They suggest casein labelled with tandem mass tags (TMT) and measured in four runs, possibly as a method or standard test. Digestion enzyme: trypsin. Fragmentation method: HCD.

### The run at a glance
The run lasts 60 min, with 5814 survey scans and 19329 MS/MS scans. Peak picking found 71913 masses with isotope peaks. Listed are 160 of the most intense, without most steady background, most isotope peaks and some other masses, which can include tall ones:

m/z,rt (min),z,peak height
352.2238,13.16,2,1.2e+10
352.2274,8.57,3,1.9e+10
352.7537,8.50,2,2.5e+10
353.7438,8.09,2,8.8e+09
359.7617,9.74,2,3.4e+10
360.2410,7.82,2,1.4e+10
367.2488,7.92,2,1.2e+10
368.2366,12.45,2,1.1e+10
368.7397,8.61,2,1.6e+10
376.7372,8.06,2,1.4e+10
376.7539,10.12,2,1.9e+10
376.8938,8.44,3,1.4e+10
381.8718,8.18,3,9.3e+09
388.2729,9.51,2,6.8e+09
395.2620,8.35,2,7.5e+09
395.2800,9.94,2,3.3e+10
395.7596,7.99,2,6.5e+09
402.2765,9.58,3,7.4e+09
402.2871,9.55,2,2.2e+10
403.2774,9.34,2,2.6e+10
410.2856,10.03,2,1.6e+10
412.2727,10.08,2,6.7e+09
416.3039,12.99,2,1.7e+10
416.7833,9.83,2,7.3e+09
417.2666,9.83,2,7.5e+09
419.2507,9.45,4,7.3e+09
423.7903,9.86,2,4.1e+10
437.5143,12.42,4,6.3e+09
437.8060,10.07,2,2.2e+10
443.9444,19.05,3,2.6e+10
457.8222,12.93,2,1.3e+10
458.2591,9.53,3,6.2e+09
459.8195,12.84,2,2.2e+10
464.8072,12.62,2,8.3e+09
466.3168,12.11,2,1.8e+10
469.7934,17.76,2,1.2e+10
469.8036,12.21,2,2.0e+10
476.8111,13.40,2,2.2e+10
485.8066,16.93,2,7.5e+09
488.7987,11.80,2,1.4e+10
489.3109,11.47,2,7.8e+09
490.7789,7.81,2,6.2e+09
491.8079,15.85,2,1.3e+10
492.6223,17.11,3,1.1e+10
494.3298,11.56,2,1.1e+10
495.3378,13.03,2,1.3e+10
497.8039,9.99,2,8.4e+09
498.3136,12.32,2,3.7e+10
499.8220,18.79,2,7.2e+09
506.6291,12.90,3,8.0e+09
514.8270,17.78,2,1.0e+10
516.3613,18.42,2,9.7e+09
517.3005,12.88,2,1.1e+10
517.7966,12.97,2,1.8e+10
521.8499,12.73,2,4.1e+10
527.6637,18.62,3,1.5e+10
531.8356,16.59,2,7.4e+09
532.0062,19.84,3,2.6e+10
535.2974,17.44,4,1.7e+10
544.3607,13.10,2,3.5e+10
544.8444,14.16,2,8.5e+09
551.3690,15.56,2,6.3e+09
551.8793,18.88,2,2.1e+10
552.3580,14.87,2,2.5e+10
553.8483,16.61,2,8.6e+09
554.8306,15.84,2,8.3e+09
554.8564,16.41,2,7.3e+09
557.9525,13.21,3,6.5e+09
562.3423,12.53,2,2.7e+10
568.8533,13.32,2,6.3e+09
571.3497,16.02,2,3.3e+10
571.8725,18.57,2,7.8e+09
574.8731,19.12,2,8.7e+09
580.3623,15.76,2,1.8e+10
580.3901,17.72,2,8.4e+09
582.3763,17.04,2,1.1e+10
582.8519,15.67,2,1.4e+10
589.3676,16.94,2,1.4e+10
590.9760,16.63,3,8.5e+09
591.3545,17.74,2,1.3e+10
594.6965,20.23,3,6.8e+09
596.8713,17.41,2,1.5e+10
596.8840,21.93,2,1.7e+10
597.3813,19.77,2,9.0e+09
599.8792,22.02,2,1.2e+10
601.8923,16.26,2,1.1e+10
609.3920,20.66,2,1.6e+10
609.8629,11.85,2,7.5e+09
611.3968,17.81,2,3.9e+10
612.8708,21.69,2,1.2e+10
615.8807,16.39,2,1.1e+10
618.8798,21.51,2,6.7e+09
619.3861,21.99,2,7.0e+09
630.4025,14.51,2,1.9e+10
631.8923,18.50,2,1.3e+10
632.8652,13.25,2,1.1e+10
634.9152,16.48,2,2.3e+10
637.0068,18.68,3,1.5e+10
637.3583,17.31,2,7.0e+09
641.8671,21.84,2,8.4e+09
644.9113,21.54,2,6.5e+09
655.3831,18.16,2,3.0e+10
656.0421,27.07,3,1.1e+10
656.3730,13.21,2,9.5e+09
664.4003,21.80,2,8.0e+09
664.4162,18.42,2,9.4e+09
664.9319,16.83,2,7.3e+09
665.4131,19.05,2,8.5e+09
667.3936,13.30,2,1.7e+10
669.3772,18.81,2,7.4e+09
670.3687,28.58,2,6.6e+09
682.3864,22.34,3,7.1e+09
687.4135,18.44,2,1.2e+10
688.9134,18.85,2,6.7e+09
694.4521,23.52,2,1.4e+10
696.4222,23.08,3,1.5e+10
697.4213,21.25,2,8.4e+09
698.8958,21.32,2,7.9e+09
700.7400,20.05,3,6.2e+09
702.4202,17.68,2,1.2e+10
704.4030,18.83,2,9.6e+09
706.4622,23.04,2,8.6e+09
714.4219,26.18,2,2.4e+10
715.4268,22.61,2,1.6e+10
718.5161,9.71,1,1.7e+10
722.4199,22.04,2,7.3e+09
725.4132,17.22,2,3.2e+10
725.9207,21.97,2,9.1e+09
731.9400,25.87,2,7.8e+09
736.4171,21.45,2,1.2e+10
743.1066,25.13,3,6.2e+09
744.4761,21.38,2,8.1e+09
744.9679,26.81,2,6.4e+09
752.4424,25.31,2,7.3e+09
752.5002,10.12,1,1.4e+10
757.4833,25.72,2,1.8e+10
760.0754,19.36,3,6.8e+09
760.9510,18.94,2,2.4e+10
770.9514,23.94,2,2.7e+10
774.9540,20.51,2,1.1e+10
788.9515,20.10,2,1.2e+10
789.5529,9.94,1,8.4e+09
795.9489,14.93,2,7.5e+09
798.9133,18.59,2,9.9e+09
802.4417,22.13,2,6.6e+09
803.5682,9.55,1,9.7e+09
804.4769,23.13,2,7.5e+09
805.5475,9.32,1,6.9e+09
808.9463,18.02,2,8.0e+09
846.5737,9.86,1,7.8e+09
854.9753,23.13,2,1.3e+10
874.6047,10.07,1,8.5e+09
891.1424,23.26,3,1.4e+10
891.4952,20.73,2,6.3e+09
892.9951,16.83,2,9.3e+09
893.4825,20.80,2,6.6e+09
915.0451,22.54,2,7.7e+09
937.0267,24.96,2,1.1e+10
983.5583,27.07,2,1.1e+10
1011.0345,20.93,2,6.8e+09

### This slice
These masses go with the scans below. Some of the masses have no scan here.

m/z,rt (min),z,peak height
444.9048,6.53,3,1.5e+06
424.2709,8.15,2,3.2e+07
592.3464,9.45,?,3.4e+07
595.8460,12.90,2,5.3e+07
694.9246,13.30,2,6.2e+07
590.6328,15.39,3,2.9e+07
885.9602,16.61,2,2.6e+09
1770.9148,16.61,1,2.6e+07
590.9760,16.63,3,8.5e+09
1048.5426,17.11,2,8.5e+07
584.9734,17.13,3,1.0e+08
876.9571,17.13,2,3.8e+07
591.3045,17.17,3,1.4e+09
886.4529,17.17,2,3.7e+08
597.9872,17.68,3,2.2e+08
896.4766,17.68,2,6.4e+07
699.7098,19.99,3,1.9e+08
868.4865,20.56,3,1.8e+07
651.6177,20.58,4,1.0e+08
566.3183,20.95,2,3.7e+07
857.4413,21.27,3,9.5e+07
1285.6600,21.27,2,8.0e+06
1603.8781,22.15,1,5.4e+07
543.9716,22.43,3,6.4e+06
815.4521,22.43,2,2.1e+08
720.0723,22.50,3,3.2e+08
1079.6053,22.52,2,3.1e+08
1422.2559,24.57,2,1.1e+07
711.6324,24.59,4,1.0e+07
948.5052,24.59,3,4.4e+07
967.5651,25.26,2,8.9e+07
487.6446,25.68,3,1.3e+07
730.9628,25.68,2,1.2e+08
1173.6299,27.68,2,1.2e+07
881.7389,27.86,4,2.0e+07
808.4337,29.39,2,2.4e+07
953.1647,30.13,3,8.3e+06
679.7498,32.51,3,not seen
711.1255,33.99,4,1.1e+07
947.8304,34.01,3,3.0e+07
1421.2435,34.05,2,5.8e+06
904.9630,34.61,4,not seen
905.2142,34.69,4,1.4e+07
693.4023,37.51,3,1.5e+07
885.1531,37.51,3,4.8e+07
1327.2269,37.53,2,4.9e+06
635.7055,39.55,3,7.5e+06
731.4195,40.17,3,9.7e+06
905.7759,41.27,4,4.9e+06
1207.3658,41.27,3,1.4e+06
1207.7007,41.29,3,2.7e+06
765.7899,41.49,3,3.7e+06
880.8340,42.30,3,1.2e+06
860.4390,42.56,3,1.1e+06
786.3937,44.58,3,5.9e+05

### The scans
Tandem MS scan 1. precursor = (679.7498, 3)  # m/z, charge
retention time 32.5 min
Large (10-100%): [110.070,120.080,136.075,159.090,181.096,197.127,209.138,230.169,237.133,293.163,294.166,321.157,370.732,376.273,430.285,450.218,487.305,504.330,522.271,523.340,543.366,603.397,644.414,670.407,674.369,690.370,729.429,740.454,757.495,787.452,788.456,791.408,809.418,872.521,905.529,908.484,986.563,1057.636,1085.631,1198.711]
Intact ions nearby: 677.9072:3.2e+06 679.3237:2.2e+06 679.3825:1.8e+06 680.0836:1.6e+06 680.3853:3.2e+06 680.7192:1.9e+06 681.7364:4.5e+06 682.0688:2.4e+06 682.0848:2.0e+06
Assignments: 376.273 y1+ +K[+229.1629], 504.330 y2+ +Q, 603.397 y3+ +V, 740.454 y4+ +H, 370.732 y4++, 430.285 b2+ +[+229.1629]-SI, 543.366 b3+ +I, 644.414 b4+ +T, 757.495 b5+ +L, 872.521 b6+ +D, 986.563 b8+ +GG, 1085.631 b9+ +V, 1198.711 b10+ +L, 487.305 y2-NH3+, 1057.636 a9+, 209.138 internal VH-CO, 237.133 internal VH, 110.070 immonium H, 230.169 whole tag
ID: [+229.1629]-SIITLDGGVLVHVQK[+229.1629]
Reliability: 0.99

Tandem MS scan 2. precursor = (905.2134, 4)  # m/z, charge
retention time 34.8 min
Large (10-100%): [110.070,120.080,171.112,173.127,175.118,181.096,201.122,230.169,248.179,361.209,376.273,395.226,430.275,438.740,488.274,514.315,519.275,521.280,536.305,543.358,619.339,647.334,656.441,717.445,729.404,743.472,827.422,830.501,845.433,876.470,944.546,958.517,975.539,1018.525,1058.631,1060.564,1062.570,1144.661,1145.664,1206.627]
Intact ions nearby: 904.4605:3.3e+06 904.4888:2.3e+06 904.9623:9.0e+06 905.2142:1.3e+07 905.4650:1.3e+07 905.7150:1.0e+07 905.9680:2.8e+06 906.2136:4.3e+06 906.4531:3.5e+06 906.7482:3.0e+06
Assignments: 175.118 y1+ +R, 430.275 y4+ +AAL, 543.358 y5+ +L, 656.441 y6+ +I, 743.472 y7+ +S, 830.501 y8+ +S, 944.546 y9+ +N, 1144.661 y11+ +SL, 361.209 b1+ +[+229.1629]-M, 519.275 b3+ +TG, 647.334 b4+ +Q, 845.433 b6+ +PT, 958.517 b7+ +I, 1206.627 b9+ +TF, 827.422 b6-H2O+, 619.339 a4+, 173.127 internal IS-CO, 201.122 internal IS, 110.070 immonium H, 120.080 immonium F, 230.169 whole tag, 1145.664 y11+ isotope
ID: [+229.1629]-MTGQPTITFPISHTMLDEDGASLNSSILAALR via the M+1 peak
Reliability: 0.90

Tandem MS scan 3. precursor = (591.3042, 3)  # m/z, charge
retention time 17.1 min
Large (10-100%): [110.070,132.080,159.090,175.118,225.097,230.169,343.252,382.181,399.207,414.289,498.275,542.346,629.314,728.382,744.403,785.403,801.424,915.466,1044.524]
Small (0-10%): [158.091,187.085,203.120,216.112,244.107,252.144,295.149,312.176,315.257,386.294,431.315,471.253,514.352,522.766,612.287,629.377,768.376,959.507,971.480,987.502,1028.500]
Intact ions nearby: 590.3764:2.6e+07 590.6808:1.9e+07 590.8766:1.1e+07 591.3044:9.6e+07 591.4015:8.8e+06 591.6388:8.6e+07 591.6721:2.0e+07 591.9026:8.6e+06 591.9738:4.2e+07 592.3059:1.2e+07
Assignments: 175.118 y1+ +R, 312.176 y2+ +H, 399.207 y3+ +S, 498.275 y4+ +V, 629.314 y5+ +M, 728.382 y6+ +V, 785.403 y7+ +G, 971.480 y8+ +W, 1028.500 y9+ +G, 343.252 b1+ +[+229.1629]-L, 414.289 b2+ +A, 542.346 b3+ +Q, 629.377 b4+ +S, 744.403 b5+ +N[+0.9840], 801.424 b6+ +G, 987.502 b7+ +W, 1044.524 b8+ +G, 158.091 y1-NH3+, 295.149 y2-NH3+, 382.181 y3-NH3+, 612.287 y5-NH3+, 768.376 y7-NH3+, 315.257 a1+, 386.294 a2+, 514.352 a3+, 959.507 a7+, 216.112 internal GW-CO, 225.097 internal SH, 244.107 internal GW, 110.070 immonium H, 159.090 immonium W, 230.169 whole tag
ID: [+229.1629]-LAQSN[+0.9840]GWGVMVSHR
Reliability: 0.99

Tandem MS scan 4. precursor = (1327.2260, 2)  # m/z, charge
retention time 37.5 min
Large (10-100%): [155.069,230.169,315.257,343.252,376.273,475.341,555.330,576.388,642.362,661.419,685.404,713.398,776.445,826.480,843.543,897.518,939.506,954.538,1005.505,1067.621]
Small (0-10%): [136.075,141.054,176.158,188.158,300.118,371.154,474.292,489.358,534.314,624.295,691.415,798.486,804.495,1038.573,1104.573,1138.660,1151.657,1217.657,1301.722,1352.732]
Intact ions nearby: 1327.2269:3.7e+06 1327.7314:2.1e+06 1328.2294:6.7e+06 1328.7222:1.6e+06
Assignments: 376.273 y1+ +K[+229.1629], 475.341 y2+ +V, 661.419 y3+ +W, 776.445 y4+ +D, 939.506 y5+ +Y, 1038.573 y6+ +V, 1151.657 y7+ +L, 1352.732 y9+ +SN, 343.252 b1+ +[+229.1629]-L, 555.330 b3+ +PD, 642.362 b4+ +S, 713.398 b5+ +A, 826.480 b6+ +L, 897.518 b7+ +A, 954.538 b8+ +G, 1067.621 b9+ +L, 1138.660 b10+ +A, 1301.722 b11+ +Y, 315.257 a1+, 685.404 a5+, 798.486 a6+, 300.118 internal PDS, 371.154 internal PDSA, 136.075 immonium Y, 230.169 whole tag
ID: [+229.1629]-LPDSALAGLAYSNLVYDWVK[+229.1629]
Reliability: 0.99

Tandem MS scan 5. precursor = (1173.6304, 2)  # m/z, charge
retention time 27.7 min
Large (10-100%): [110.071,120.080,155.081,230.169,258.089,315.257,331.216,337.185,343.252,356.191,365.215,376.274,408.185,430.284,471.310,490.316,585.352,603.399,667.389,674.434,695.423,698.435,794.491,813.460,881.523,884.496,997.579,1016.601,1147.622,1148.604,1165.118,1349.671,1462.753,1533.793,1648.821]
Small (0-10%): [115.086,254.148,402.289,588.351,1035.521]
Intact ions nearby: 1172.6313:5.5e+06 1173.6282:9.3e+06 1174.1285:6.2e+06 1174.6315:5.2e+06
Assignments: 1035.521 y9+, 1148.604 y10+ +L, 1349.671 y12+ +SN, 1462.753 y13+ +L, 1533.793 y14+ +A, 1648.821 y15+ +D, 343.252 b1+ +[+229.1629]-L, 471.310 b2+ +Q, 585.352 b3+ +N, 698.435 b4+ +L, 813.460 b5+ +D, 884.496 b6+ +A, 997.579 b7+ +L, 315.257 a1+, 1165.118 p-NH3++, 356.191 internal QNL, 230.169 whole tag
ID: [+229.1629]-LQNLDALSNLTVLSMQSNR
Reliability: 0.99

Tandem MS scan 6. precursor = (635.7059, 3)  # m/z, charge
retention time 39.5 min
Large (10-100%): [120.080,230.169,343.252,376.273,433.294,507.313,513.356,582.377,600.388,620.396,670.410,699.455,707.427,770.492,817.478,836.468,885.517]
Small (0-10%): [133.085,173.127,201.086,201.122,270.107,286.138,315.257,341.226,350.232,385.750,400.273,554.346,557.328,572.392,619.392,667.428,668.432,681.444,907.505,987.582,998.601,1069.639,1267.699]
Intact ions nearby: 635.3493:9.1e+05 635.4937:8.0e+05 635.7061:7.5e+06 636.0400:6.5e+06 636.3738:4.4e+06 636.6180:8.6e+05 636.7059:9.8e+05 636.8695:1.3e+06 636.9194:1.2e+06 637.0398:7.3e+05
Assignments: 376.273 y1+ +K[+229.1629], 507.313 y2+ +M, 620.396 y3+ +I, 707.427 y4+ +S, 836.468 y5+ +E, 907.505 y6+ +A, 343.252 b1+ +[+229.1629]-I, 400.273 b2+ +G, 513.356 b3+ +L, 600.388 b4+ +S, 699.455 b5+ +V, 770.492 b6+ +A, 885.517 b7+ +D, 998.601 b8+ +L, 1069.639 b9+ +A, 582.377 b4-H2O+, 681.444 b5-H2O+, 1267.699 b11-H2O+, 315.257 a1+, 572.392 a4+, 173.127 internal LS-CO, 201.086 internal AE, 201.122 internal LS, 286.138 internal VAD, 230.169 whole tag
ID: [+229.1629]-IGLSVADLAESIMK[+229.1629]
Reliability: 0.99

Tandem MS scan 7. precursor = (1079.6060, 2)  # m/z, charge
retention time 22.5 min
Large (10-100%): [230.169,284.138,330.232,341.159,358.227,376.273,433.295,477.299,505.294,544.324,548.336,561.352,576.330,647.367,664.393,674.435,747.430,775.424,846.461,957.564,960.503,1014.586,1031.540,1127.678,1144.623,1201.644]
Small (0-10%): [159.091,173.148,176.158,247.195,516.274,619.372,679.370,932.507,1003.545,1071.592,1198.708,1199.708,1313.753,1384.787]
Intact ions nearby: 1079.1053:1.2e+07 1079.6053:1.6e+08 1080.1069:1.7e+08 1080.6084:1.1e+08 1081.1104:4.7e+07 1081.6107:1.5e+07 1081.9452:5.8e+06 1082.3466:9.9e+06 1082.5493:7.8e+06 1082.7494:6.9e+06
Assignments: 376.273 y1+ +K[+229.1629], 433.295 y2+ +G, 561.352 y3+ +Q, 674.435 y4+ +I, 957.564 y6+ +PW, 1014.586 y7+ +G, 1127.678 y8+ +I, 1198.708 y9+ +A, 358.227 b1+ +[+229.1629]-Q, 505.294 b2+ +F, 576.330 b3+ +A, 647.367 b4+ +A, 775.424 b5+ +Q, 846.461 b6+ +A, 960.503 b7+ +N, 1031.540 b8+ +A, 1144.623 b9+ +I, 1201.644 b10+ +G, 544.324 y3-NH3+, 330.232 a1+, 477.299 a2+, 548.336 a3+, 619.372 a4+, 747.430 a5+, 932.507 a7+, 1003.545 a8+, 284.138 internal PW, 341.159 internal GPW, 159.091 immonium W, 230.169 whole tag, 1199.708 y9+ isotope
ID: [+229.1629]-QFAAQANAIGPWIQGK[+229.1629]
Reliability: 0.99

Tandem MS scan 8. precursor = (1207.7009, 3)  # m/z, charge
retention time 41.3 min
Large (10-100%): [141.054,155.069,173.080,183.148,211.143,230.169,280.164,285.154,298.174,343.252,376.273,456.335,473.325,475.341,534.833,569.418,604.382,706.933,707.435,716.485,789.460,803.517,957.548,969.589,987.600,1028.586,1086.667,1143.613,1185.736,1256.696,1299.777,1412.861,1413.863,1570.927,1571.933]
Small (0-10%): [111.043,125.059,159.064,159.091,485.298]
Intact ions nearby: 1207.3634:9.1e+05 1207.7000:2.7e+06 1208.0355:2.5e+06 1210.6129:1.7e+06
Assignments: 376.273 y1+ +K[+229.1629], 475.341 y2+ +V, 604.382 y3+ +E, 789.460 y5+ +GQ, 957.548 y7+ +PA, 1028.586 y8+ +A, 1143.613 y9+ +D, 1256.696 y10+ +L, 343.252 b1+ +[+229.1629]-L, 456.335 b2+ +L, 569.418 b3+ +L, 716.485 b4+ +F, 803.517 b5+ +S, 987.600 b7+ +PS, 1086.667 b8+ +V, 1185.736 b9+ +V, 1299.777 b10+ +N, 1412.861 b11+ +L, 1570.927 b13+ +GT, 969.589 b7-H2O+, 183.148 internal PL-CO, 211.143 internal PL, 280.164 internal PLS-H2O, 285.154 internal NLG, 298.174 internal PLS, 230.169 whole tag, 1413.863 b11+ isotope, 1571.933 b13+ isotope
ID: [+229.1629]-LLLFSPSVVNLGTPLSVGVQLLDAPAGQEVK[+229.1629] via the M+1 peak
Reliability: 0.99

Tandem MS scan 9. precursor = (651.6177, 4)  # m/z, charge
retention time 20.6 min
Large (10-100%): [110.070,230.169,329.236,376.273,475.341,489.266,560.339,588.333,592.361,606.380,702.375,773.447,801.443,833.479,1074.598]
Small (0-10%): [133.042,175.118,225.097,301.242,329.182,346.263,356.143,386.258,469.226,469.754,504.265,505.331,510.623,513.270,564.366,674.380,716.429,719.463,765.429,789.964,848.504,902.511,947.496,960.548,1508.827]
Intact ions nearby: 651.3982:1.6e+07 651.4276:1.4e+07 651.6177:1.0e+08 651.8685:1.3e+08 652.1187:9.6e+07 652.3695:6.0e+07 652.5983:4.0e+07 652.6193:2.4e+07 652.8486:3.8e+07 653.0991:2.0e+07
Assignments: 376.273 y1+ +K[+229.1629], 475.341 y2+ +V, 606.380 y3+ +M, 719.463 y4+ +L, 848.504 y5+ +E, 1074.598 y7+ +PE, 716.429 y8++ +K[+229.1629], 789.964 y9++ +F, 833.479 y10++ +S, 329.236 b1+ +[+229.1629]-V, 489.266 b2+ +C[+57.0215], 588.333 b3+ +V, 702.375 b4+ +N, 801.443 b5+ +V, 469.754 b6++ +H, 513.270 b7++ +S, 765.429 b9++ +FK[+229.1629], 510.623 b9+++, 504.265 b7-H2O++, 301.242 a1+, 560.339 a3+, 674.380 a4+, 773.447 a5+, 225.097 internal HS, 356.143 internal PEE, 469.226 internal PEEL, 505.331 internal FK[+229.1629], 592.361 internal SFK[+229.1629], 110.070 immonium H, 133.042 immonium C(cam), 230.169 whole tag
ID: [+229.1629]-VC[+57.0215]VNVHSFK[+229.1629]PEELMVK[+229.1629]
Reliability: 0.99

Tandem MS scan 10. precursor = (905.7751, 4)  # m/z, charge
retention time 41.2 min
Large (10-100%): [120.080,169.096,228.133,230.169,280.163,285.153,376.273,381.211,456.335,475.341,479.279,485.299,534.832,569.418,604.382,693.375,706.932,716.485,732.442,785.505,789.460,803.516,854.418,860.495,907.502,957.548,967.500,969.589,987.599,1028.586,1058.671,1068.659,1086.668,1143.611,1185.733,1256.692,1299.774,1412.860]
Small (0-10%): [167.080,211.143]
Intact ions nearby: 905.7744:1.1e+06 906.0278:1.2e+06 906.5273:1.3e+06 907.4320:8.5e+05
Assignments: 376.273 y1+ +K[+229.1629], 475.341 y2+ +V, 604.382 y3+ +E, 732.442 y4+ +Q, 789.460 y5+ +G, 860.495 y6+ +A, 957.548 y7+ +P, 479.279 y7++, 1028.586 y8+ +A, 1143.611 y9+ +D, 1256.692 y10+ +L, 456.335 b2+ +[+229.1629]-LL, 569.418 b3+ +L, 716.485 b4+ +F, 803.516 b5+ +S, 987.599 b7+ +PS, 1086.668 b8+ +V, 1185.733 b9+ +V, 1299.774 b10+ +N, 1412.860 b11+ +L, 785.505 b5-H2O+, 969.589 b7-H2O+, 1068.659 b8-H2O+, 1058.671 a8+, 169.096 internal AP, 211.143 internal PL, 228.133 internal NL, 285.153 internal NLG, 120.080 immonium F, 230.169 whole tag
ID: [+229.1629]-LLLFSPSVVNLGTPLSVGVQLLDAPAGQEVK[+229.1629]
Reliability: 0.99

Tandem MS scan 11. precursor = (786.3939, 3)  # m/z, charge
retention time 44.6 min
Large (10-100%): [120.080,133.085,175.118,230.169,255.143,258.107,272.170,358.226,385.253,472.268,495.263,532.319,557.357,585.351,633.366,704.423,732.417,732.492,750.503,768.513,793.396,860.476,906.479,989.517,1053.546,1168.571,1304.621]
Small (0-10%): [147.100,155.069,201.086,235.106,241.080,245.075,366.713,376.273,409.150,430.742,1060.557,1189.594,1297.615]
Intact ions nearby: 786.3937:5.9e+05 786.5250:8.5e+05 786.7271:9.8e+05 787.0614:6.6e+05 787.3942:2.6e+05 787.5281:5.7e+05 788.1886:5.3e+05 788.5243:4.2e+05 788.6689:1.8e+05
Assignments: 175.118 y1+ +R, 272.170 y2+ +P, 385.253 y3+ +L, 532.319 y4+ +F, 633.366 y5+ +T, 793.396 y6+ +C[+57.0215], 906.479 y7+ +L, 1053.546 y8+ +F, 1168.571 y9+ +D, 1297.615 y10+ +E, 358.226 b1+ +[+229.1629]-Q, 472.268 b2+ +N, 585.351 b3+ +L, 732.417 b4+ +F, 860.476 b5+ +Q, 989.517 b6+ +E, 1060.557 b7+ +A, 1189.594 b8+ +E, 1304.621 b9+ +D, 255.143 y2-NH3+, 557.357 a3+, 704.423 a4+, 201.086 internal EA, 245.075 internal ED, 258.107 internal QE, 409.150 internal C[+57.0215]TF, 120.080 immonium F, 230.169 whole tag
ID: [+229.1629]-QNLFQEAEDFLC[+57.0215]TFLPR
Reliability: 0.99

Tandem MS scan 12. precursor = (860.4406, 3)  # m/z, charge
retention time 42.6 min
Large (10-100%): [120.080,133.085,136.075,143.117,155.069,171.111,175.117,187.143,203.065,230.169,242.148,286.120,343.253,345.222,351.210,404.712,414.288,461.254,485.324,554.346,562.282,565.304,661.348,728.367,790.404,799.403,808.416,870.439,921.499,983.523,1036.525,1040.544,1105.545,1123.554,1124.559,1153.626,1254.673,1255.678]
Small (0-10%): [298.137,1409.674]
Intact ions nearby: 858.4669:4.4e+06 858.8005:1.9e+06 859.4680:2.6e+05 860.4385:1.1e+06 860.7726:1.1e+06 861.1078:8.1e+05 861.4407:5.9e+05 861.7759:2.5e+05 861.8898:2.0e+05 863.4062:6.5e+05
Assignments: 175.117 y1+ +R, 345.222 y3+ +GI, 565.304 y5+ +GY, 728.367 y6+ +Y, 799.403 y7+ +A, 870.439 y8+ +A, 983.523 y9+ +L, 1040.544 y10+ +G, 1153.626 y11+ +L, 1254.673 y12+ +T, 343.253 b1+ +[+229.1629]-L, 414.288 b2+ +A, 485.324 b3+ +A, 143.117 internal LG-CO, 171.111 internal LG, 203.065 internal DS, 242.148 internal GLA, 120.080 immonium F, 136.075 immonium Y, 230.169 whole tag, 1255.678 y12+ isotope
ID: [+229.1629]-LAAC[+57.0215]FLDSM[+15.9949]ATLGLAAYGYGIR
Reliability: 0.99

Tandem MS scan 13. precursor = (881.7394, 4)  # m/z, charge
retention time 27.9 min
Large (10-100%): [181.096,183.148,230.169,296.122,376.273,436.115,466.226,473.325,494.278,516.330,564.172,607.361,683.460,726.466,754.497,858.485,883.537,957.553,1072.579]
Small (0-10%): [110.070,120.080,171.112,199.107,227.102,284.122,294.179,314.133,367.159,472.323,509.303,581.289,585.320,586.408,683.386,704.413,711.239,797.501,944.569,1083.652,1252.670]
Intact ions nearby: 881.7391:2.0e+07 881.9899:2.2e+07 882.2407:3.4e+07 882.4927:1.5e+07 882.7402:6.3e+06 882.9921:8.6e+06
Assignments: 376.273 y1+ +K[+229.1629], 473.325 y2+ +P, 586.408 y3+ +L, 683.460 y4+ +P, 754.497 y5+ +A, 883.537 y6+ +E, 1083.652 y8+ +TV, 494.278 b2+ +[+229.1629]-YT, 607.361 b3+ +L, 704.413 b4+ +P, 858.485 b6+ +PG, 957.553 b7+ +V, 1072.579 b8+ +D, 1252.670 b10-H2O+, 171.112 internal PT-CO, 181.096 internal PT-H2O, 199.107 internal PT, 227.102 internal PE, 284.122 internal PEG, 296.122 internal DPT-H2O, 314.133 internal DPT, 466.226 internal PPGVD, 585.320 internal PTLVSS, 230.169 whole tag
ID: [+229.1629]-YTLPPGVDPTLVSSSLSPEGTLTVEAPLPK[+229.1629]
Reliability: 0.90

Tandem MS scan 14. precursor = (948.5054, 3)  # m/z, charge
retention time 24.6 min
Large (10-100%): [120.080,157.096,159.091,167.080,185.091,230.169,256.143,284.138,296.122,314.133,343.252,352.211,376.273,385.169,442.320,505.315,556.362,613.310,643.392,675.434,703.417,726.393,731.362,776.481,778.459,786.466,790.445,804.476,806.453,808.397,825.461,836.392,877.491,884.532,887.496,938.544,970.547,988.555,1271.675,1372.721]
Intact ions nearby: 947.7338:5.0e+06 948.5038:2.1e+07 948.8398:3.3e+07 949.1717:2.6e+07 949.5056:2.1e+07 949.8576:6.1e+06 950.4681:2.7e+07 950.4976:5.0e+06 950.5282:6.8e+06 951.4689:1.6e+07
Assignments: 376.273 y1+ +K[+229.1629], 505.315 y2+ +E, 703.417 y4+ +PT, 352.211 y4++, 790.445 y5+ +S, 887.496 y6+ +P, 1271.675 y9+ +PWT, 343.252 b1+ +[+229.1629]-I, 442.320 b2+ +V, 556.362 b4+ +GG, 804.476 b6+ +FT, 988.555 b8+ +PS, 1372.721 b12+, 786.466 b6-H2O+, 970.547 b8-H2O+, 776.481 a6+, 157.096 internal VG, 167.080 internal PS-H2O, 185.091 internal PS, 256.143 internal PW-CO, 284.138 internal PW, 296.122 internal PSE-H2O, 314.133 internal PSE, 385.169 internal PSEA, 120.080 immonium F, 159.091 immonium W, 230.169 whole tag
ID: [+229.1629]-IVGGFTPSPSEAISPWTPSPTEK[+229.1629]
Reliability: 0.95

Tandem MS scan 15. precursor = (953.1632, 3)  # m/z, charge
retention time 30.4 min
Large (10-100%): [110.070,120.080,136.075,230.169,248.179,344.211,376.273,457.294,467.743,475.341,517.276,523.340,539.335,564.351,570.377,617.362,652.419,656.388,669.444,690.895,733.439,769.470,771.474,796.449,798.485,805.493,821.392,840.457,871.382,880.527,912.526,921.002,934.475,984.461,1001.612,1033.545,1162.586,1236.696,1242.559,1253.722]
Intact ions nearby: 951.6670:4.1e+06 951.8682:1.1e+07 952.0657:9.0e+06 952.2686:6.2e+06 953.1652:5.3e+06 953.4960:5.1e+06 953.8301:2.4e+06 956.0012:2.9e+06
Assignments: 376.273 y1+ +K[+229.1629], 564.351 y3+ +TS, 805.493 y6+ +GAL, 1001.612 y8+ +PV, 871.382 b5+, 984.461 b6+ +L, 1242.559 b9+ +SGN, 120.080 immonium F, 230.169 whole tag
ID: [+229.1629]-M[+15.9949]FMSELSGNIIDIC[+57.0215]PVGALTSK[+229.1629]
Reliability: 0.50
Alternative assignments: [+229.1629]-MFM[+15.9949]SELSGNIIDIC[+57.0215]PVGALTSK[+229.1629] (confidence 0.35)

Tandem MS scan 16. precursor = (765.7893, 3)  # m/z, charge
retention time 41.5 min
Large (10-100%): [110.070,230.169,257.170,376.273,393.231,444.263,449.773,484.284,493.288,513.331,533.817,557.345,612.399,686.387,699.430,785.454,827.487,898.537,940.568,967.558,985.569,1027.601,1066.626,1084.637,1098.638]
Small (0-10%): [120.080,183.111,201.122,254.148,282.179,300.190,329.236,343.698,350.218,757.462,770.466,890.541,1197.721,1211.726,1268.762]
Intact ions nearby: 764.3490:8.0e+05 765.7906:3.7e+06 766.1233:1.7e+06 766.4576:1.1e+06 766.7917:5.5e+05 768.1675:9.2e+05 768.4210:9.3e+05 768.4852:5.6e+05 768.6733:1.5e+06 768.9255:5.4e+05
Assignments: 376.273 y1+ +K[+229.1629], 513.331 y2+ +H, 257.170 y2++, 612.399 y3+ +V, 699.430 y4+ +S, 350.218 y4++, 770.466 y5+ +A, 827.487 y6+ +G, 940.568 y7+ +L, 1027.601 y8+ +S, 1098.638 y9+ +A, 1211.726 y10+ +L, 329.236 b1+ +[+229.1629]-V, 444.263 b2+ +D, 557.345 b3+ +I, 686.387 b4+ +E, 785.454 b5+ +V, 898.537 b6+ +L, 985.569 b7+ +S, 1084.637 b8+ +V, 1197.721 b9+ +L, 1268.762 b10+ +A, 967.558 b7-H2O+, 1066.626 b8-H2O+, 757.462 a5+, 183.111 internal LS-H2O, 201.122 internal LS, 282.179 internal VLS-H2O, 300.190 internal VLS, 110.070 immonium H, 230.169 whole tag
ID: [+229.1629]-VDIEVLSVLASLGASVHK[+229.1629]
Reliability: 0.99

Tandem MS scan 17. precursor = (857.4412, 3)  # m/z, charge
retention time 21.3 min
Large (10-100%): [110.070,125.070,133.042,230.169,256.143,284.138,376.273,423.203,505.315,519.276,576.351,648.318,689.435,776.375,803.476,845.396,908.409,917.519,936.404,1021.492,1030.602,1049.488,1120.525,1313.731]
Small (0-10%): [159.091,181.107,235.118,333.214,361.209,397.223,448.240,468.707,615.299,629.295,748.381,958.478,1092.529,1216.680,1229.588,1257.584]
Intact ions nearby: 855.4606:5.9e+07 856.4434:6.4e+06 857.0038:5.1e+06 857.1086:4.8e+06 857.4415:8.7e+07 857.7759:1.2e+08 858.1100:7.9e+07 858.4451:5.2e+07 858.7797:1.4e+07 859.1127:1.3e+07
Assignments: 376.273 y1+ +K[+229.1629], 505.315 y2+ +E, 576.351 y3+ +A, 689.435 y4+ +L, 803.476 y5+ +N, 917.519 y6+ +N, 1030.602 y7+ +L, 1216.680 y8+ +W, 1313.731 y9+ +P, 361.209 b1+ +[+229.1629]-M, 448.240 b2+ +S, 519.276 b3+ +A, 648.318 b4+ +E, 776.375 b5+ +Q, 936.404 b6+ +C[+57.0215], 1049.488 b7+ +L, 1120.525 b8+ +A, 1257.584 b9+ +H, 629.295 b9++, 333.214 a1+, 748.381 a5+, 908.409 a6+, 1021.492 a7+, 1092.529 a8+, 1229.588 a9+, 235.118 internal HP, 256.143 internal PW-CO, 284.138 internal PW, 397.223 internal PWL, 110.070 immonium H, 133.042 immonium C(cam), 159.091 immonium W, 230.169 whole tag
ID: [+229.1629]-MSAEQC[+57.0215]LAHPWLNNLAEK[+229.1629]
Reliability: 0.99

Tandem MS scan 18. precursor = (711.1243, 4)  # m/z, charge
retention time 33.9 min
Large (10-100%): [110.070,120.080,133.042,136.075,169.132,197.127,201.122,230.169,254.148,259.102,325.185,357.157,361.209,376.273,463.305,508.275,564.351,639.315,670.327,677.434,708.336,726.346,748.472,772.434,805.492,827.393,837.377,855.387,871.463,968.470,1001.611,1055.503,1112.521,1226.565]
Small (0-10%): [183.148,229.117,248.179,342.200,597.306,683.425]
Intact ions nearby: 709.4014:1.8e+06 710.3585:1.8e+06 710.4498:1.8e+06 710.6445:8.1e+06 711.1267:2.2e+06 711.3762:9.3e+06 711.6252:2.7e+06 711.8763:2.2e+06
Assignments: 376.273 y1+ +K[+229.1629], 463.305 y2+ +S, 564.351 y3+ +T, 677.434 y4+ +L, 748.472 y5+ +A, 805.492 y6+ +G, 1001.611 y8+ +PV, 361.209 b1+ +[+229.1629]-M, 508.275 b2+ +F, 639.315 b3+ +M, 726.346 b4+ +S, 855.387 b5+ +E, 968.470 b6+ +L, 1055.503 b7+ +S, 1112.521 b8+ +G, 1226.565 b9+ +N, 708.336 b4-H2O+, 837.377 b5-H2O+, 827.393 a5+, 169.132 internal PV-CO, 197.127 internal PV, 201.122 internal LS, 229.117 internal ID, 254.148 internal PVG, 259.102 internal SGN, 325.185 internal PVGA, 342.200 internal IID, 357.157 internal C[+57.0215]PV, 120.080 immonium F, 133.042 immonium C(cam), 230.169 whole tag
ID: [+229.1629]-MFMSELSGNIIDIC[+57.0215]PVGALTSK[+229.1629]
Reliability: 0.99

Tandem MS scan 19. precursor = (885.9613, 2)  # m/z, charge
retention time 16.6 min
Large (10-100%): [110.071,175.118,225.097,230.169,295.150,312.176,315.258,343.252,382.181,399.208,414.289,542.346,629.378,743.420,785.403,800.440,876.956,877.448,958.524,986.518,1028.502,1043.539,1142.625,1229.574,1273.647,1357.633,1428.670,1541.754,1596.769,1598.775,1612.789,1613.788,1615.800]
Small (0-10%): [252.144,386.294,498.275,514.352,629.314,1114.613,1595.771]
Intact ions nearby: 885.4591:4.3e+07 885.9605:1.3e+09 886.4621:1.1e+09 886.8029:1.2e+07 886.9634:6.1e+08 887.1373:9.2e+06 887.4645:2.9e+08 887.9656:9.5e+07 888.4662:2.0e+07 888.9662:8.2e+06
Compared with scan 3, this peptide measures about 0.98 Da lighter. The peaks in common include that scan's b4+, y1+, y2+, y3+, y4+, y5+, y7+ and y9+. Shifted by that mass: scan 3's b5+ to 743.420, b6+ to 800.440, b7+ to 986.518, b8+ to 1043.539.
Assignments: 175.118 y1+ +R, 312.176 y2+ +H, 399.208 y3+ +S, 498.275 y4+ +V, 629.314 y5+ +M, 785.403 y7+ +GV, 1028.502 y9+ +GW, 1229.574 y11+ +SN, 1357.633 y12+ +Q, 1428.670 y13+ +A, 343.252 b1+ +[+229.1629]-L, 414.289 b2+ +A, 542.346 b3+ +Q, 629.378 b4+ +S, 743.420 b5+ +N, 800.440 b6+ +G, 986.518 b7+ +W, 1043.539 b8+ +G, 1273.647 b10+ +VM, 295.150 y2-NH3+, 382.181 y3-NH3+, 315.258 a1+, 386.294 a2+, 514.352 a3+, 958.524 a7+, 876.956 p-H2O++, 877.448 p-NH3++, 225.097 internal SH, 110.071 immonium H, 230.169 whole tag
ID: [+229.1629]-LAQSNGWGVMVSHR
Reliability: 0.99

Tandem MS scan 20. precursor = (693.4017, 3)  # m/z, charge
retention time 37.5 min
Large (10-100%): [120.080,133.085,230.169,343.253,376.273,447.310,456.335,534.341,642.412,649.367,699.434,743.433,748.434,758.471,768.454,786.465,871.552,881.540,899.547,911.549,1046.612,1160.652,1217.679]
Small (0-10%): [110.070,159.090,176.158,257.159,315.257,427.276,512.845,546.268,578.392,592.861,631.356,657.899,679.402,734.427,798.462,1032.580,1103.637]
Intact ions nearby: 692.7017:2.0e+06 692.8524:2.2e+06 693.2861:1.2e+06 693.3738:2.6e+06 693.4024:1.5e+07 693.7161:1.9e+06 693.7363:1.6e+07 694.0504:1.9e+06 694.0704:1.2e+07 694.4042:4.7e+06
Assignments: 376.273 y1+ +K[+229.1629], 447.310 y2+ +A, 534.341 y3+ +S, 649.367 y4+ +D, 748.434 y5+ +V, 1032.580 y9+, 343.253 b1+ +[+229.1629]-L, 456.335 b2+ +L, 642.412 b3+ +W, 699.434 b4+ +G, 786.465 b5+ +S, 899.547 b6+ +L, 1046.612 b7+ +F, 1103.637 b8+ +G, 1160.652 b9+ +G, 1217.679 b10+ +G, 631.356 y4-H2O+, 768.454 b5-H2O+, 881.540 b6-H2O+, 315.257 a1+, 758.471 a5+, 871.552 a6+, 120.080 immonium F, 159.090 immonium W, 230.169 whole tag
ID: [+229.1629]-LLWGSLFGGGLVDSAK[+229.1629]
Reliability: 0.99

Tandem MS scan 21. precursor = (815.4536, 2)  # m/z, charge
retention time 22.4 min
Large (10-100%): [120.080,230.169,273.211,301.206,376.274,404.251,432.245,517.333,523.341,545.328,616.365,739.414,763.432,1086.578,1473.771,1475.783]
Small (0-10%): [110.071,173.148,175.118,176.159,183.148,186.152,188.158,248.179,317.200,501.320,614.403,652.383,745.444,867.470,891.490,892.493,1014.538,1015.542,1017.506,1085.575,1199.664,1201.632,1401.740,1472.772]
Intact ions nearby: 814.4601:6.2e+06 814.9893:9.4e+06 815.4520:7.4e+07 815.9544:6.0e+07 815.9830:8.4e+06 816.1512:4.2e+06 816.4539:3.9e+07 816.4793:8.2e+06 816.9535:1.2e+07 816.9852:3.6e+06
Assignments: 376.274 y1+ +K[+229.1629], 523.341 y2+ +F, 652.383 y3+ +E, 739.414 y4+ +S, 867.470 y5+ +Q, 1014.538 y6+ +F, 1085.575 y7+ +A, 301.206 b1+ +[+229.1629]-A, 432.245 b2+ +M, 545.328 b3+ +I, 616.365 b4+ +A, 763.432 b5+ +F, 891.490 b6+ +Q, 273.211 a1+, 404.251 a2+, 517.333 a3+, 120.080 immonium F, 230.169 whole tag, 892.493 b6+ isotope
ID: [+229.1629]-AMIAFQSEFK[+229.1629]
Reliability: 0.99

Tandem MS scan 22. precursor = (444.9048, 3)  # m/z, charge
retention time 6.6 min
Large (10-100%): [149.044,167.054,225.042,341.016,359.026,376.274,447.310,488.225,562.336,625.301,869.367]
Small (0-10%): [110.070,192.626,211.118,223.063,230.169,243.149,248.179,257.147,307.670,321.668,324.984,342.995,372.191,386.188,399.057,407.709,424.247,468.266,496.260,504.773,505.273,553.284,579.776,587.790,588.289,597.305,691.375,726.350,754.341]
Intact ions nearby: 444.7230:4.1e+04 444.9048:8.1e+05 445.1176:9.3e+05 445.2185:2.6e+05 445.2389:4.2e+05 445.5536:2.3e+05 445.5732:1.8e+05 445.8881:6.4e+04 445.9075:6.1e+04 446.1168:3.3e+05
Assignments: 376.274 y1+ +K[+229.1629], 447.310 y2+ +A, 562.336 y3+ +D, 691.375 y4+ +E, 553.284 y7++ +REE, 192.626 b3++ +ARR, 257.147 b4++ +E, 321.668 b5++ +E, 386.188 b6++ +E, 211.118 b2-NH3+, 496.260 b4-NH3+, 625.301 b5-NH3+, 754.341 b6-NH3+, 869.367 b7-NH3+, 230.169 whole tag
ID: ARREEEDAK[+229.1629]
Reliability: 0.99

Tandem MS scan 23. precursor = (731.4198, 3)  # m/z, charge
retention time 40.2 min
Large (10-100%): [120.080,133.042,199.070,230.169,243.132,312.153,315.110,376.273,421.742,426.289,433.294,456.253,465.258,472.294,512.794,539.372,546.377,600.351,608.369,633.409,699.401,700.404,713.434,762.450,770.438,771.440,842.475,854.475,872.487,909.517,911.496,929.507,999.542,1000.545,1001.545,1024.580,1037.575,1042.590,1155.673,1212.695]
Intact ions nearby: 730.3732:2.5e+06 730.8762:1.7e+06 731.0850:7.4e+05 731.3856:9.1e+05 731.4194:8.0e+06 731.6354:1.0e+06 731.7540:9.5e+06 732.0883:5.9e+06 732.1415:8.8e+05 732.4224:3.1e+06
Assignments: 376.273 y1+ +K[+229.1629], 433.294 y2+ +G, 546.377 y3+ +L, 633.409 y4+ +S, 762.450 y5+ +E, 909.517 y6+ +F, 1037.575 y8+ +GA, 472.294 b2+ +[+229.1629]-EL, 600.351 b3+ +Q, 713.434 b4+ +L, 842.475 b5+ +E, 929.507 b6+ +S, 1042.590 b7+ +L, 1155.673 b8+ +L, 1212.695 b9+ +G, 911.496 b6-H2O+, 1024.580 b7-H2O+, 243.132 internal LE, 120.080 immonium F, 230.169 whole tag
ID: [+229.1629]-ELQLESLLGAFESLGK[+229.1629]
Reliability: 0.99

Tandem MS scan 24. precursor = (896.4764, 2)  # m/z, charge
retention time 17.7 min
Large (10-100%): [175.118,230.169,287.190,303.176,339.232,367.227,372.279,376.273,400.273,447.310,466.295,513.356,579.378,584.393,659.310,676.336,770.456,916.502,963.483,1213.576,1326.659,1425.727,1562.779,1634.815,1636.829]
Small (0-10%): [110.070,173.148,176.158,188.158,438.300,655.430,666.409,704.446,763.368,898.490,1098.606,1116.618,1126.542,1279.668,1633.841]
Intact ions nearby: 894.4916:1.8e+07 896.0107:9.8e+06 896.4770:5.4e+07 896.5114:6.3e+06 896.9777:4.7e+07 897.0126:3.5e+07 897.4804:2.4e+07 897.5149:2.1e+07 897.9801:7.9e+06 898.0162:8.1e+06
Assignments: 175.118 y1+ +R, 303.176 y2+ +Q, 676.336 y5+ +PFE, 763.368 y6+ +S, 963.483 y8+ +SL, 1126.542 y9+ +Y, 1213.576 y10+ +S, 1326.659 y11+ +I, 1425.727 y12+ +V, 367.227 b1+ +[+229.1629]-H, 466.295 b2+ +V, 579.378 b3+ +I, 666.409 b4+ +S, 916.502 b6+ +YS, 1116.618 b8+ +LS, 659.310 y5-NH3+, 898.490 b6-H2O+, 1098.606 b8-H2O+, 339.232 a1+, 438.300 a2+, 110.070 immonium H, 230.169 whole tag
ID: [+229.1629]-HVISYSLSPFEQR
Reliability: 0.99
Looks chimeric with: [+229.1629]-GILAADESTGSIAK[+229.1629] [z=2] - 376.273 y1+, 400.273 b2+, 447.310 y2+, 513.356 b3+, 584.393 b4+, 655.430 b5+, 704.446 y5+, 770.456 b6+

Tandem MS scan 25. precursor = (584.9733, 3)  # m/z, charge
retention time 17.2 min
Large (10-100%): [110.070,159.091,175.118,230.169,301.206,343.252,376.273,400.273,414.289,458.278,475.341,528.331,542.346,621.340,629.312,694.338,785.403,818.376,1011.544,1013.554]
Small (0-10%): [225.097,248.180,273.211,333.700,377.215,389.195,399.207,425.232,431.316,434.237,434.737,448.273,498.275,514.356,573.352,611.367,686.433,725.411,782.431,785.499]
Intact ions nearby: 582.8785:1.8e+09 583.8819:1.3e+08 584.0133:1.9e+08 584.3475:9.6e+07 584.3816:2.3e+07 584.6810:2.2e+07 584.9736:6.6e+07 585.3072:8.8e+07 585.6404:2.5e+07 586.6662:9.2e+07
Against scan 19, this peptide measures about 18.01 Da lighter. Shared peaks include scan 19's b1+, b2+, b3+, y1+, y3+, y4+, y5+ and y7+. Shifted by that mass: scan 19's b4+ to 611.367, b5+ to 725.411, b6+ to 782.431.
Assignments: 175.118 y1+ +R, 399.207 y3+ +SH, 498.275 y4+ +V, 629.312 y5+ +M, 785.403 y7+ +GV, 343.252 b1+ +[+229.1629]-L, 414.289 b2+ +A, 542.346 b3+ +Q, 611.367 b4+ +S[-18.0106], 725.411 b5+ +N, 782.431 b6+ +G, 514.356 a3+, 225.097 internal SH, 110.070 immonium H, 159.091 immonium W, 230.169 whole tag
ID: [+229.1629]-LAQS[-18.0106]NGWGVMVSHR
Reliability: 0.85

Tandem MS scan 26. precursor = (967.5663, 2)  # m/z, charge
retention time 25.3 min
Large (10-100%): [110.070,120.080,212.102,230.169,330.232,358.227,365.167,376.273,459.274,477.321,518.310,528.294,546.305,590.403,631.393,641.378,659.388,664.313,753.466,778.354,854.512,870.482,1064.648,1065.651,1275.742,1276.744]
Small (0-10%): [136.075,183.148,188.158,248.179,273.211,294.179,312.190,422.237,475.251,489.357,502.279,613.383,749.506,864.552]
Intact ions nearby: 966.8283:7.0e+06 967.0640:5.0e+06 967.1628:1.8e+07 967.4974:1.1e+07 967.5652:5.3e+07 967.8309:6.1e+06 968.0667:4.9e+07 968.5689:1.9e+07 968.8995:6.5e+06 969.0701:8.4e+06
Assignments: 376.273 y1+ +K[+229.1629], 477.321 y2+ +T, 590.403 y3+ +L, 753.466 y4+ +Y, 854.512 y5+ +T, 1064.648 y7+ +PI, 1275.742 y9+ +PN, 358.227 b1+ +[+229.1629]-Q, 459.274 b2+ +T, 546.305 b3+ +S, 659.388 b4+ +L, 870.482 b6+ +PN, 528.294 b3-H2O+, 641.378 b4-H2O+, 330.232 a1+, 518.310 a3+, 631.393 a4+, 212.102 internal PN, 294.179 internal PIT-H2O, 312.190 internal PIT, 422.237 internal LPNP, 475.251 internal PITY, 136.075 immonium Y, 230.169 whole tag, 1065.651 y7+ isotope
ID: [+229.1629]-QTSLPNPITYLTK[+229.1629]
Reliability: 0.50
Alternative assignments: [+229.1629]-QTSIPNPITYLTK[+229.1629] (confidence 0.50)

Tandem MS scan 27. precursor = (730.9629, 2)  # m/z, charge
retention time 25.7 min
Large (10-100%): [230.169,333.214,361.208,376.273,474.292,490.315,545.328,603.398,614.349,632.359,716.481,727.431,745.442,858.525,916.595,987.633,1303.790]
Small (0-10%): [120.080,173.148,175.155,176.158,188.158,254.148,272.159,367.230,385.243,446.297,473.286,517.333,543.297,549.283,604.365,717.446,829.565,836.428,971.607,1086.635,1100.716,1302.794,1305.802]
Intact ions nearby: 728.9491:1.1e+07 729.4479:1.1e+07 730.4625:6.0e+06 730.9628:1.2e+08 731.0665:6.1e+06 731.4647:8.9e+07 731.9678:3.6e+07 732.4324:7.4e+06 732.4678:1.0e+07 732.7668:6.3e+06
Assignments: 376.273 y1+ +K[+229.1629], 490.315 y2+ +N, 603.398 y3+ +I, 716.481 y4+ +L, 829.565 y5+ +I, 916.595 y6+ +S, 987.633 y7+ +A, 1100.716 y8+ +L, 361.208 b1+ +[+229.1629]-M, 474.292 b2+ +L, 545.328 b3+ +A, 632.359 b4+ +S, 745.442 b5+ +I, 858.525 b6+ +L, 971.607 b7+ +I, 473.286 y2-NH3+, 614.349 b4-H2O+, 727.431 b5-H2O+, 333.214 a1+, 446.297 a2+, 517.333 a3+, 604.365 a4+, 717.446 a5+, 254.148 internal LAS-H2O, 272.159 internal LAS, 385.243 internal LASI, 230.169 whole tag
ID: [+229.1629]-MLASILINK[+229.1629]
Reliability: 0.99

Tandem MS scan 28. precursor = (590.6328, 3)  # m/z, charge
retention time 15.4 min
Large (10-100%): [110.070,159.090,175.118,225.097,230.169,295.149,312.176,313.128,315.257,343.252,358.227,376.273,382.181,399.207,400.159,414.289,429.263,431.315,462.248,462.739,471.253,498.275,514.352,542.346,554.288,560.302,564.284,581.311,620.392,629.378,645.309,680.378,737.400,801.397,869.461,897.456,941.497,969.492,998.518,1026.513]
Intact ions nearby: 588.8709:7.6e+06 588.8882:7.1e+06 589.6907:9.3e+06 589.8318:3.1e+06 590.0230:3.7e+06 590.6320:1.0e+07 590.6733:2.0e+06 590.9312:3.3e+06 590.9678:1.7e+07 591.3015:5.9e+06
Against scan 19, the neutral mass is about 1.03 Da lighter. Recurring here: that scan's b1+, b2+, b3+, b4+, y1+, y2+, y3+ and y4+.
Assignments: 175.118 y1+ +R, 312.176 y2+ +H, 399.207 y3+ +S, 498.275 y4+ +V, 645.309 y5+ +M[+15.9949], 801.397 y7+ +GV, 343.252 b1+ +[+229.1629]-L, 414.289 b2+ +A, 542.346 b3+ +Q, 629.378 b4+ +S, 969.492 b7+ +N[-17.0265]GW, 1026.513 b8+ +G, 295.149 y2-NH3+, 382.181 y3-NH3+, 581.311 y5-CH4SO+, 680.378 y6-CH4SO+, 737.400 y7-CH4SO+, 315.257 a1+, 514.352 a3+, 941.497 a7+, 998.518 a8+, 225.097 internal SH, 110.070 immonium H, 159.090 immonium W, 230.169 whole tag
ID: [+229.1629]-LAQSN[-17.0265]GWGVM[+15.9949]VSHR
Reliability: 0.70

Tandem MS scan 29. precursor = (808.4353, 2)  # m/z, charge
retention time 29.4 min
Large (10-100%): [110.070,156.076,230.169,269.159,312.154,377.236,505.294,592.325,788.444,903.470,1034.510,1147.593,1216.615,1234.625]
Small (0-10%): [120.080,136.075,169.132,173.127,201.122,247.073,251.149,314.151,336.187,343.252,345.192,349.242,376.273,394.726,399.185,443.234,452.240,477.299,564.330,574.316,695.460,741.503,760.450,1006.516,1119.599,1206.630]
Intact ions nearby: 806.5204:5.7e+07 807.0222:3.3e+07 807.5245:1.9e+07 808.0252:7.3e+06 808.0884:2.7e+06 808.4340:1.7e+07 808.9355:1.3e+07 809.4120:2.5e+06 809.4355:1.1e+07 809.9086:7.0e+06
Assignments: 156.076 y1+ +H, 269.159 y2+ +L, 377.236 b1+ +[+229.1629]-F, 505.294 b2+ +Q, 592.325 b3+ +S, 788.444 b5+ +PV, 903.470 b6+ +D, 1034.510 b7+ +M, 1147.593 b8+ +L, 1234.625 b9+ +S, 251.149 y2-H2O+, 574.316 b3-H2O+, 1216.615 b9-H2O+, 349.242 a1+, 477.299 a2+, 564.330 a3+, 760.450 a5+, 1006.516 a7+, 1119.599 a8+, 1206.630 a9+, 173.127 internal LS-CO, 201.122 internal LS, 247.073 internal DM, 312.154 internal PVD, 399.185 internal SPVD, 110.070 immonium H, 120.080 immonium F, 230.169 whole tag
ID: [+229.1629]-FQSPVDMLSILH
Reliability: 0.99

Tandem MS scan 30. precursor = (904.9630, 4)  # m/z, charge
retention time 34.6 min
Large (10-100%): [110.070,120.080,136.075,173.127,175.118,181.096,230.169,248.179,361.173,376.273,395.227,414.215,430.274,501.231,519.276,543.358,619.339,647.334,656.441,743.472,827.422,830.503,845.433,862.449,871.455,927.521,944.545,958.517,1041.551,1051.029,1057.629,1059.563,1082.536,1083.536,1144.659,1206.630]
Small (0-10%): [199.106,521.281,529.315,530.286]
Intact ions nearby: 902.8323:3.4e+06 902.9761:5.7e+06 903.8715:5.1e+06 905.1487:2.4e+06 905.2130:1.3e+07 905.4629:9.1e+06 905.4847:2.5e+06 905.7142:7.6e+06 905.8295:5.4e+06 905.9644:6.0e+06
Assignments: 175.118 y1+ +R, 430.274 y4+ +AAL, 543.358 y5+ +L, 656.441 y6+ +I, 743.472 y7+ +S, 830.503 y8+ +S, 944.545 y9+ +N, 1057.629 y10+ +L, 529.315 y10++, 1144.659 y11+ +S, 519.276 b3+ +[+229.1629]-MTG, 647.334 b4+ +Q, 845.433 b6+ +PT, 958.517 b7+ +I, 1059.563 b8+ +T, 1206.630 b9+ +F, 871.455 b14++, 1051.029 b17++ +MLD, 927.521 y9-NH3+, 827.422 b6-H2O+, 1041.551 b8-H2O+, 862.449 b14-H2O++, 619.339 a4+, 181.096 internal PT-H2O, 199.106 internal PT, 110.070 immonium H, 120.080 immonium F, 230.169 whole tag
ID: [+229.1629]-MTGQPTITFPISHTMLDEDGASLNSSILAALR
Reliability: 0.99

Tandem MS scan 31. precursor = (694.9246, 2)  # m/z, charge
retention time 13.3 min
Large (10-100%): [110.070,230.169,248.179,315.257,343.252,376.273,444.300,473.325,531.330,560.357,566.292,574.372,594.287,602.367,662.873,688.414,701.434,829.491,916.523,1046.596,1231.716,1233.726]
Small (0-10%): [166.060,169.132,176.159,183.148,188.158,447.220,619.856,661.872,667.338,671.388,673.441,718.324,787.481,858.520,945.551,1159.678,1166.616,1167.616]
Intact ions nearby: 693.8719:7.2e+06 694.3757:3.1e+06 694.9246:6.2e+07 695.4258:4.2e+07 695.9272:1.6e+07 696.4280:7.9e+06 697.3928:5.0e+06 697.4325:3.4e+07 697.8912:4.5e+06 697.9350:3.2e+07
Assignments: 376.273 y1+ +K[+229.1629], 473.325 y2+ +P, 560.357 y3+ +S, 688.414 y4+ +Q, 787.481 y5+ +V, 858.520 y6+ +A, 945.551 y7+ +S, 1046.596 y8+ +T, 343.252 b1+ +[+229.1629]-L, 444.300 b2+ +T, 531.330 b3+ +S, 602.367 b4+ +A, 701.434 b5+ +V, 829.491 b6+ +Q, 916.523 b7+ +S, 671.388 y4-NH3+, 315.257 a1+, 574.372 a4+, 673.441 a5+, 230.169 whole tag
ID: [+229.1629]-LTSAVQSPK[+229.1629]
Reliability: 0.99

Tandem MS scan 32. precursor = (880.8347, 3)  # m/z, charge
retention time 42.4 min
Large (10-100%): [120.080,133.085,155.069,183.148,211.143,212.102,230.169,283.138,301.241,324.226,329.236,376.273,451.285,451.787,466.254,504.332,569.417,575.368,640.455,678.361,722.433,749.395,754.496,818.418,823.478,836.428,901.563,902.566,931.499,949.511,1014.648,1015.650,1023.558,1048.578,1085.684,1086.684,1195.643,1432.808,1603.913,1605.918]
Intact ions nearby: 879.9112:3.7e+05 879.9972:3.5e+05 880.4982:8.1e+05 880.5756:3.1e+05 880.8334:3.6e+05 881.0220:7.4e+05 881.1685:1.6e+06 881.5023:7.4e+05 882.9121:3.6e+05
Assignments: 376.273 y1+ +K[+229.1629], 504.332 y2+ +Q, 575.368 y3+ +A, 722.433 y4+ +F, 823.478 y5+ +T, 1023.558 y7+ +AE, 329.236 b1+ +[+229.1629]-V, 678.361 b4+ +YAD, 749.395 b5+ +A, 836.428 b6+ +S, 949.511 b7+ +L, 1048.578 b8+ +V, 1195.643 b9+ +F, 818.418 b6-H2O+, 931.499 b7-H2O+, 301.241 a1+, 183.148 internal PL-CO, 211.143 internal PL, 324.226 internal PLL, 120.080 immonium F, 230.169 whole tag
ID: [+229.1629]-VYADASLVFPLLVAETFAQK[+229.1629]
Reliability: 0.99

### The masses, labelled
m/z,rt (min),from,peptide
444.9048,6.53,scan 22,ARREEEDAK[+229.1629]
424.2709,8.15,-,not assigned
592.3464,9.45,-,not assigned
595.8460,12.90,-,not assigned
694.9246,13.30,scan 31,[+229.1629]-LTSAVQSPK[+229.1629]
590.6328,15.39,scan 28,[+229.1629]-LAQSN[-17.0265]GWGVM[+15.9949]VSHR (uncertain)
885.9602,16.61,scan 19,[+229.1629]-LAQSNGWGVMVSHR
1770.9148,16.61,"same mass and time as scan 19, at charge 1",[+229.1629]-LAQSNGWGVMVSHR
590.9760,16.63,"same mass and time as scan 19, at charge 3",[+229.1629]-LAQSNGWGVMVSHR
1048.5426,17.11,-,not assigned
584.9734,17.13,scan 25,[+229.1629]-LAQS[-18.0106]NGWGVMVSHR
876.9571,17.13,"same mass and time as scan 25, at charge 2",[+229.1629]-LAQS[-18.0106]NGWGVMVSHR
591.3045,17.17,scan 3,[+229.1629]-LAQSN[+0.9840]GWGVMVSHR
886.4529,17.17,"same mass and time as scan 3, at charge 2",[+229.1629]-LAQSN[+0.9840]GWGVMVSHR
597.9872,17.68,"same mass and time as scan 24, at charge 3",[+229.1629]-HVISYSLSPFEQR
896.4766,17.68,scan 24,[+229.1629]-HVISYSLSPFEQR
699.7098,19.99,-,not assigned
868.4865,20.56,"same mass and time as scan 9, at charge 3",[+229.1629]-VC[+57.0215]VNVHSFK[+229.1629]PEELMVK[+229.1629]
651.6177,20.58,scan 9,[+229.1629]-VC[+57.0215]VNVHSFK[+229.1629]PEELMVK[+229.1629]
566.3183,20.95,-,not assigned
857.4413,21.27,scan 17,[+229.1629]-MSAEQC[+57.0215]LAHPWLNNLAEK[+229.1629]
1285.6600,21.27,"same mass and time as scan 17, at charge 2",[+229.1629]-MSAEQC[+57.0215]LAHPWLNNLAEK[+229.1629]
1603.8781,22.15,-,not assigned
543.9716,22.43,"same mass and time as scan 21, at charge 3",[+229.1629]-AMIAFQSEFK[+229.1629]
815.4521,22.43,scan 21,[+229.1629]-AMIAFQSEFK[+229.1629]
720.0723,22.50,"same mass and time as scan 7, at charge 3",[+229.1629]-QFAAQANAIGPWIQGK[+229.1629]
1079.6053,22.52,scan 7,[+229.1629]-QFAAQANAIGPWIQGK[+229.1629]
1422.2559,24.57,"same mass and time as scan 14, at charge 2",[+229.1629]-IVGGFTPSPSEAISPWTPSPTEK[+229.1629]
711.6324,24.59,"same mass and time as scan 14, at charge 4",[+229.1629]-IVGGFTPSPSEAISPWTPSPTEK[+229.1629]
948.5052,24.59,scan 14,[+229.1629]-IVGGFTPSPSEAISPWTPSPTEK[+229.1629]
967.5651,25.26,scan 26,[+229.1629]-QTSLPNPITYLTK[+229.1629] (I or L uncertain)
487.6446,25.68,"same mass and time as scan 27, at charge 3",[+229.1629]-MLASILINK[+229.1629]
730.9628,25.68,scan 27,[+229.1629]-MLASILINK[+229.1629]
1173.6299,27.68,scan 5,[+229.1629]-LQNLDALSNLTVLSMQSNR
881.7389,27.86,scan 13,[+229.1629]-YTLPPGVDPTLVSSSLSPEGTLTVEAPLPK[+229.1629]
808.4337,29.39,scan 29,[+229.1629]-FQSPVDMLSILH
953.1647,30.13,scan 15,[+229.1629]-M[+15.9949]FMSELSGNIIDIC[+57.0215]PVGALTSK[+229.1629] (site uncertain)
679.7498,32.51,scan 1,[+229.1629]-SIITLDGGVLVHVQK[+229.1629]
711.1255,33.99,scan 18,[+229.1629]-MFMSELSGNIIDIC[+57.0215]PVGALTSK[+229.1629]
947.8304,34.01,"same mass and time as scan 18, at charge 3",[+229.1629]-MFMSELSGNIIDIC[+57.0215]PVGALTSK[+229.1629]
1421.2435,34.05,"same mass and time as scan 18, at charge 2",[+229.1629]-MFMSELSGNIIDIC[+57.0215]PVGALTSK[+229.1629]
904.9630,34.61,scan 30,[+229.1629]-MTGQPTITFPISHTMLDEDGASLNSSILAALR
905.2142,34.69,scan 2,[+229.1629]-MTGQPTITFPISHTMLDEDGASLNSSILAALR via the M+1 peak
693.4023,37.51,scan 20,[+229.1629]-LLWGSLFGGGLVDSAK[+229.1629]
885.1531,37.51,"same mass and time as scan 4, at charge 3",[+229.1629]-LPDSALAGLAYSNLVYDWVK[+229.1629]
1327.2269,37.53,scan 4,[+229.1629]-LPDSALAGLAYSNLVYDWVK[+229.1629]
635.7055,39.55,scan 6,[+229.1629]-IGLSVADLAESIMK[+229.1629]
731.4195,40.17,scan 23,[+229.1629]-ELQLESLLGAFESLGK[+229.1629]
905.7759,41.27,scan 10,[+229.1629]-LLLFSPSVVNLGTPLSVGVQLLDAPAGQEVK[+229.1629]
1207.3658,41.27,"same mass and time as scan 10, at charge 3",[+229.1629]-LLLFSPSVVNLGTPLSVGVQLLDAPAGQEVK[+229.1629]
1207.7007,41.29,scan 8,[+229.1629]-LLLFSPSVVNLGTPLSVGVQLLDAPAGQEVK[+229.1629] via the M+1 peak
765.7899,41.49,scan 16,[+229.1629]-VDIEVLSVLASLGASVHK[+229.1629]
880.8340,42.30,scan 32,[+229.1629]-VYADASLVFPLLVAETFAQK[+229.1629]
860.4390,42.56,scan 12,[+229.1629]-LAAC[+57.0215]FLDSM[+15.9949]ATLGLAAYGYGIR
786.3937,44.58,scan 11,[+229.1629]-QNLFQEAEDFLC[+57.0215]TFLPR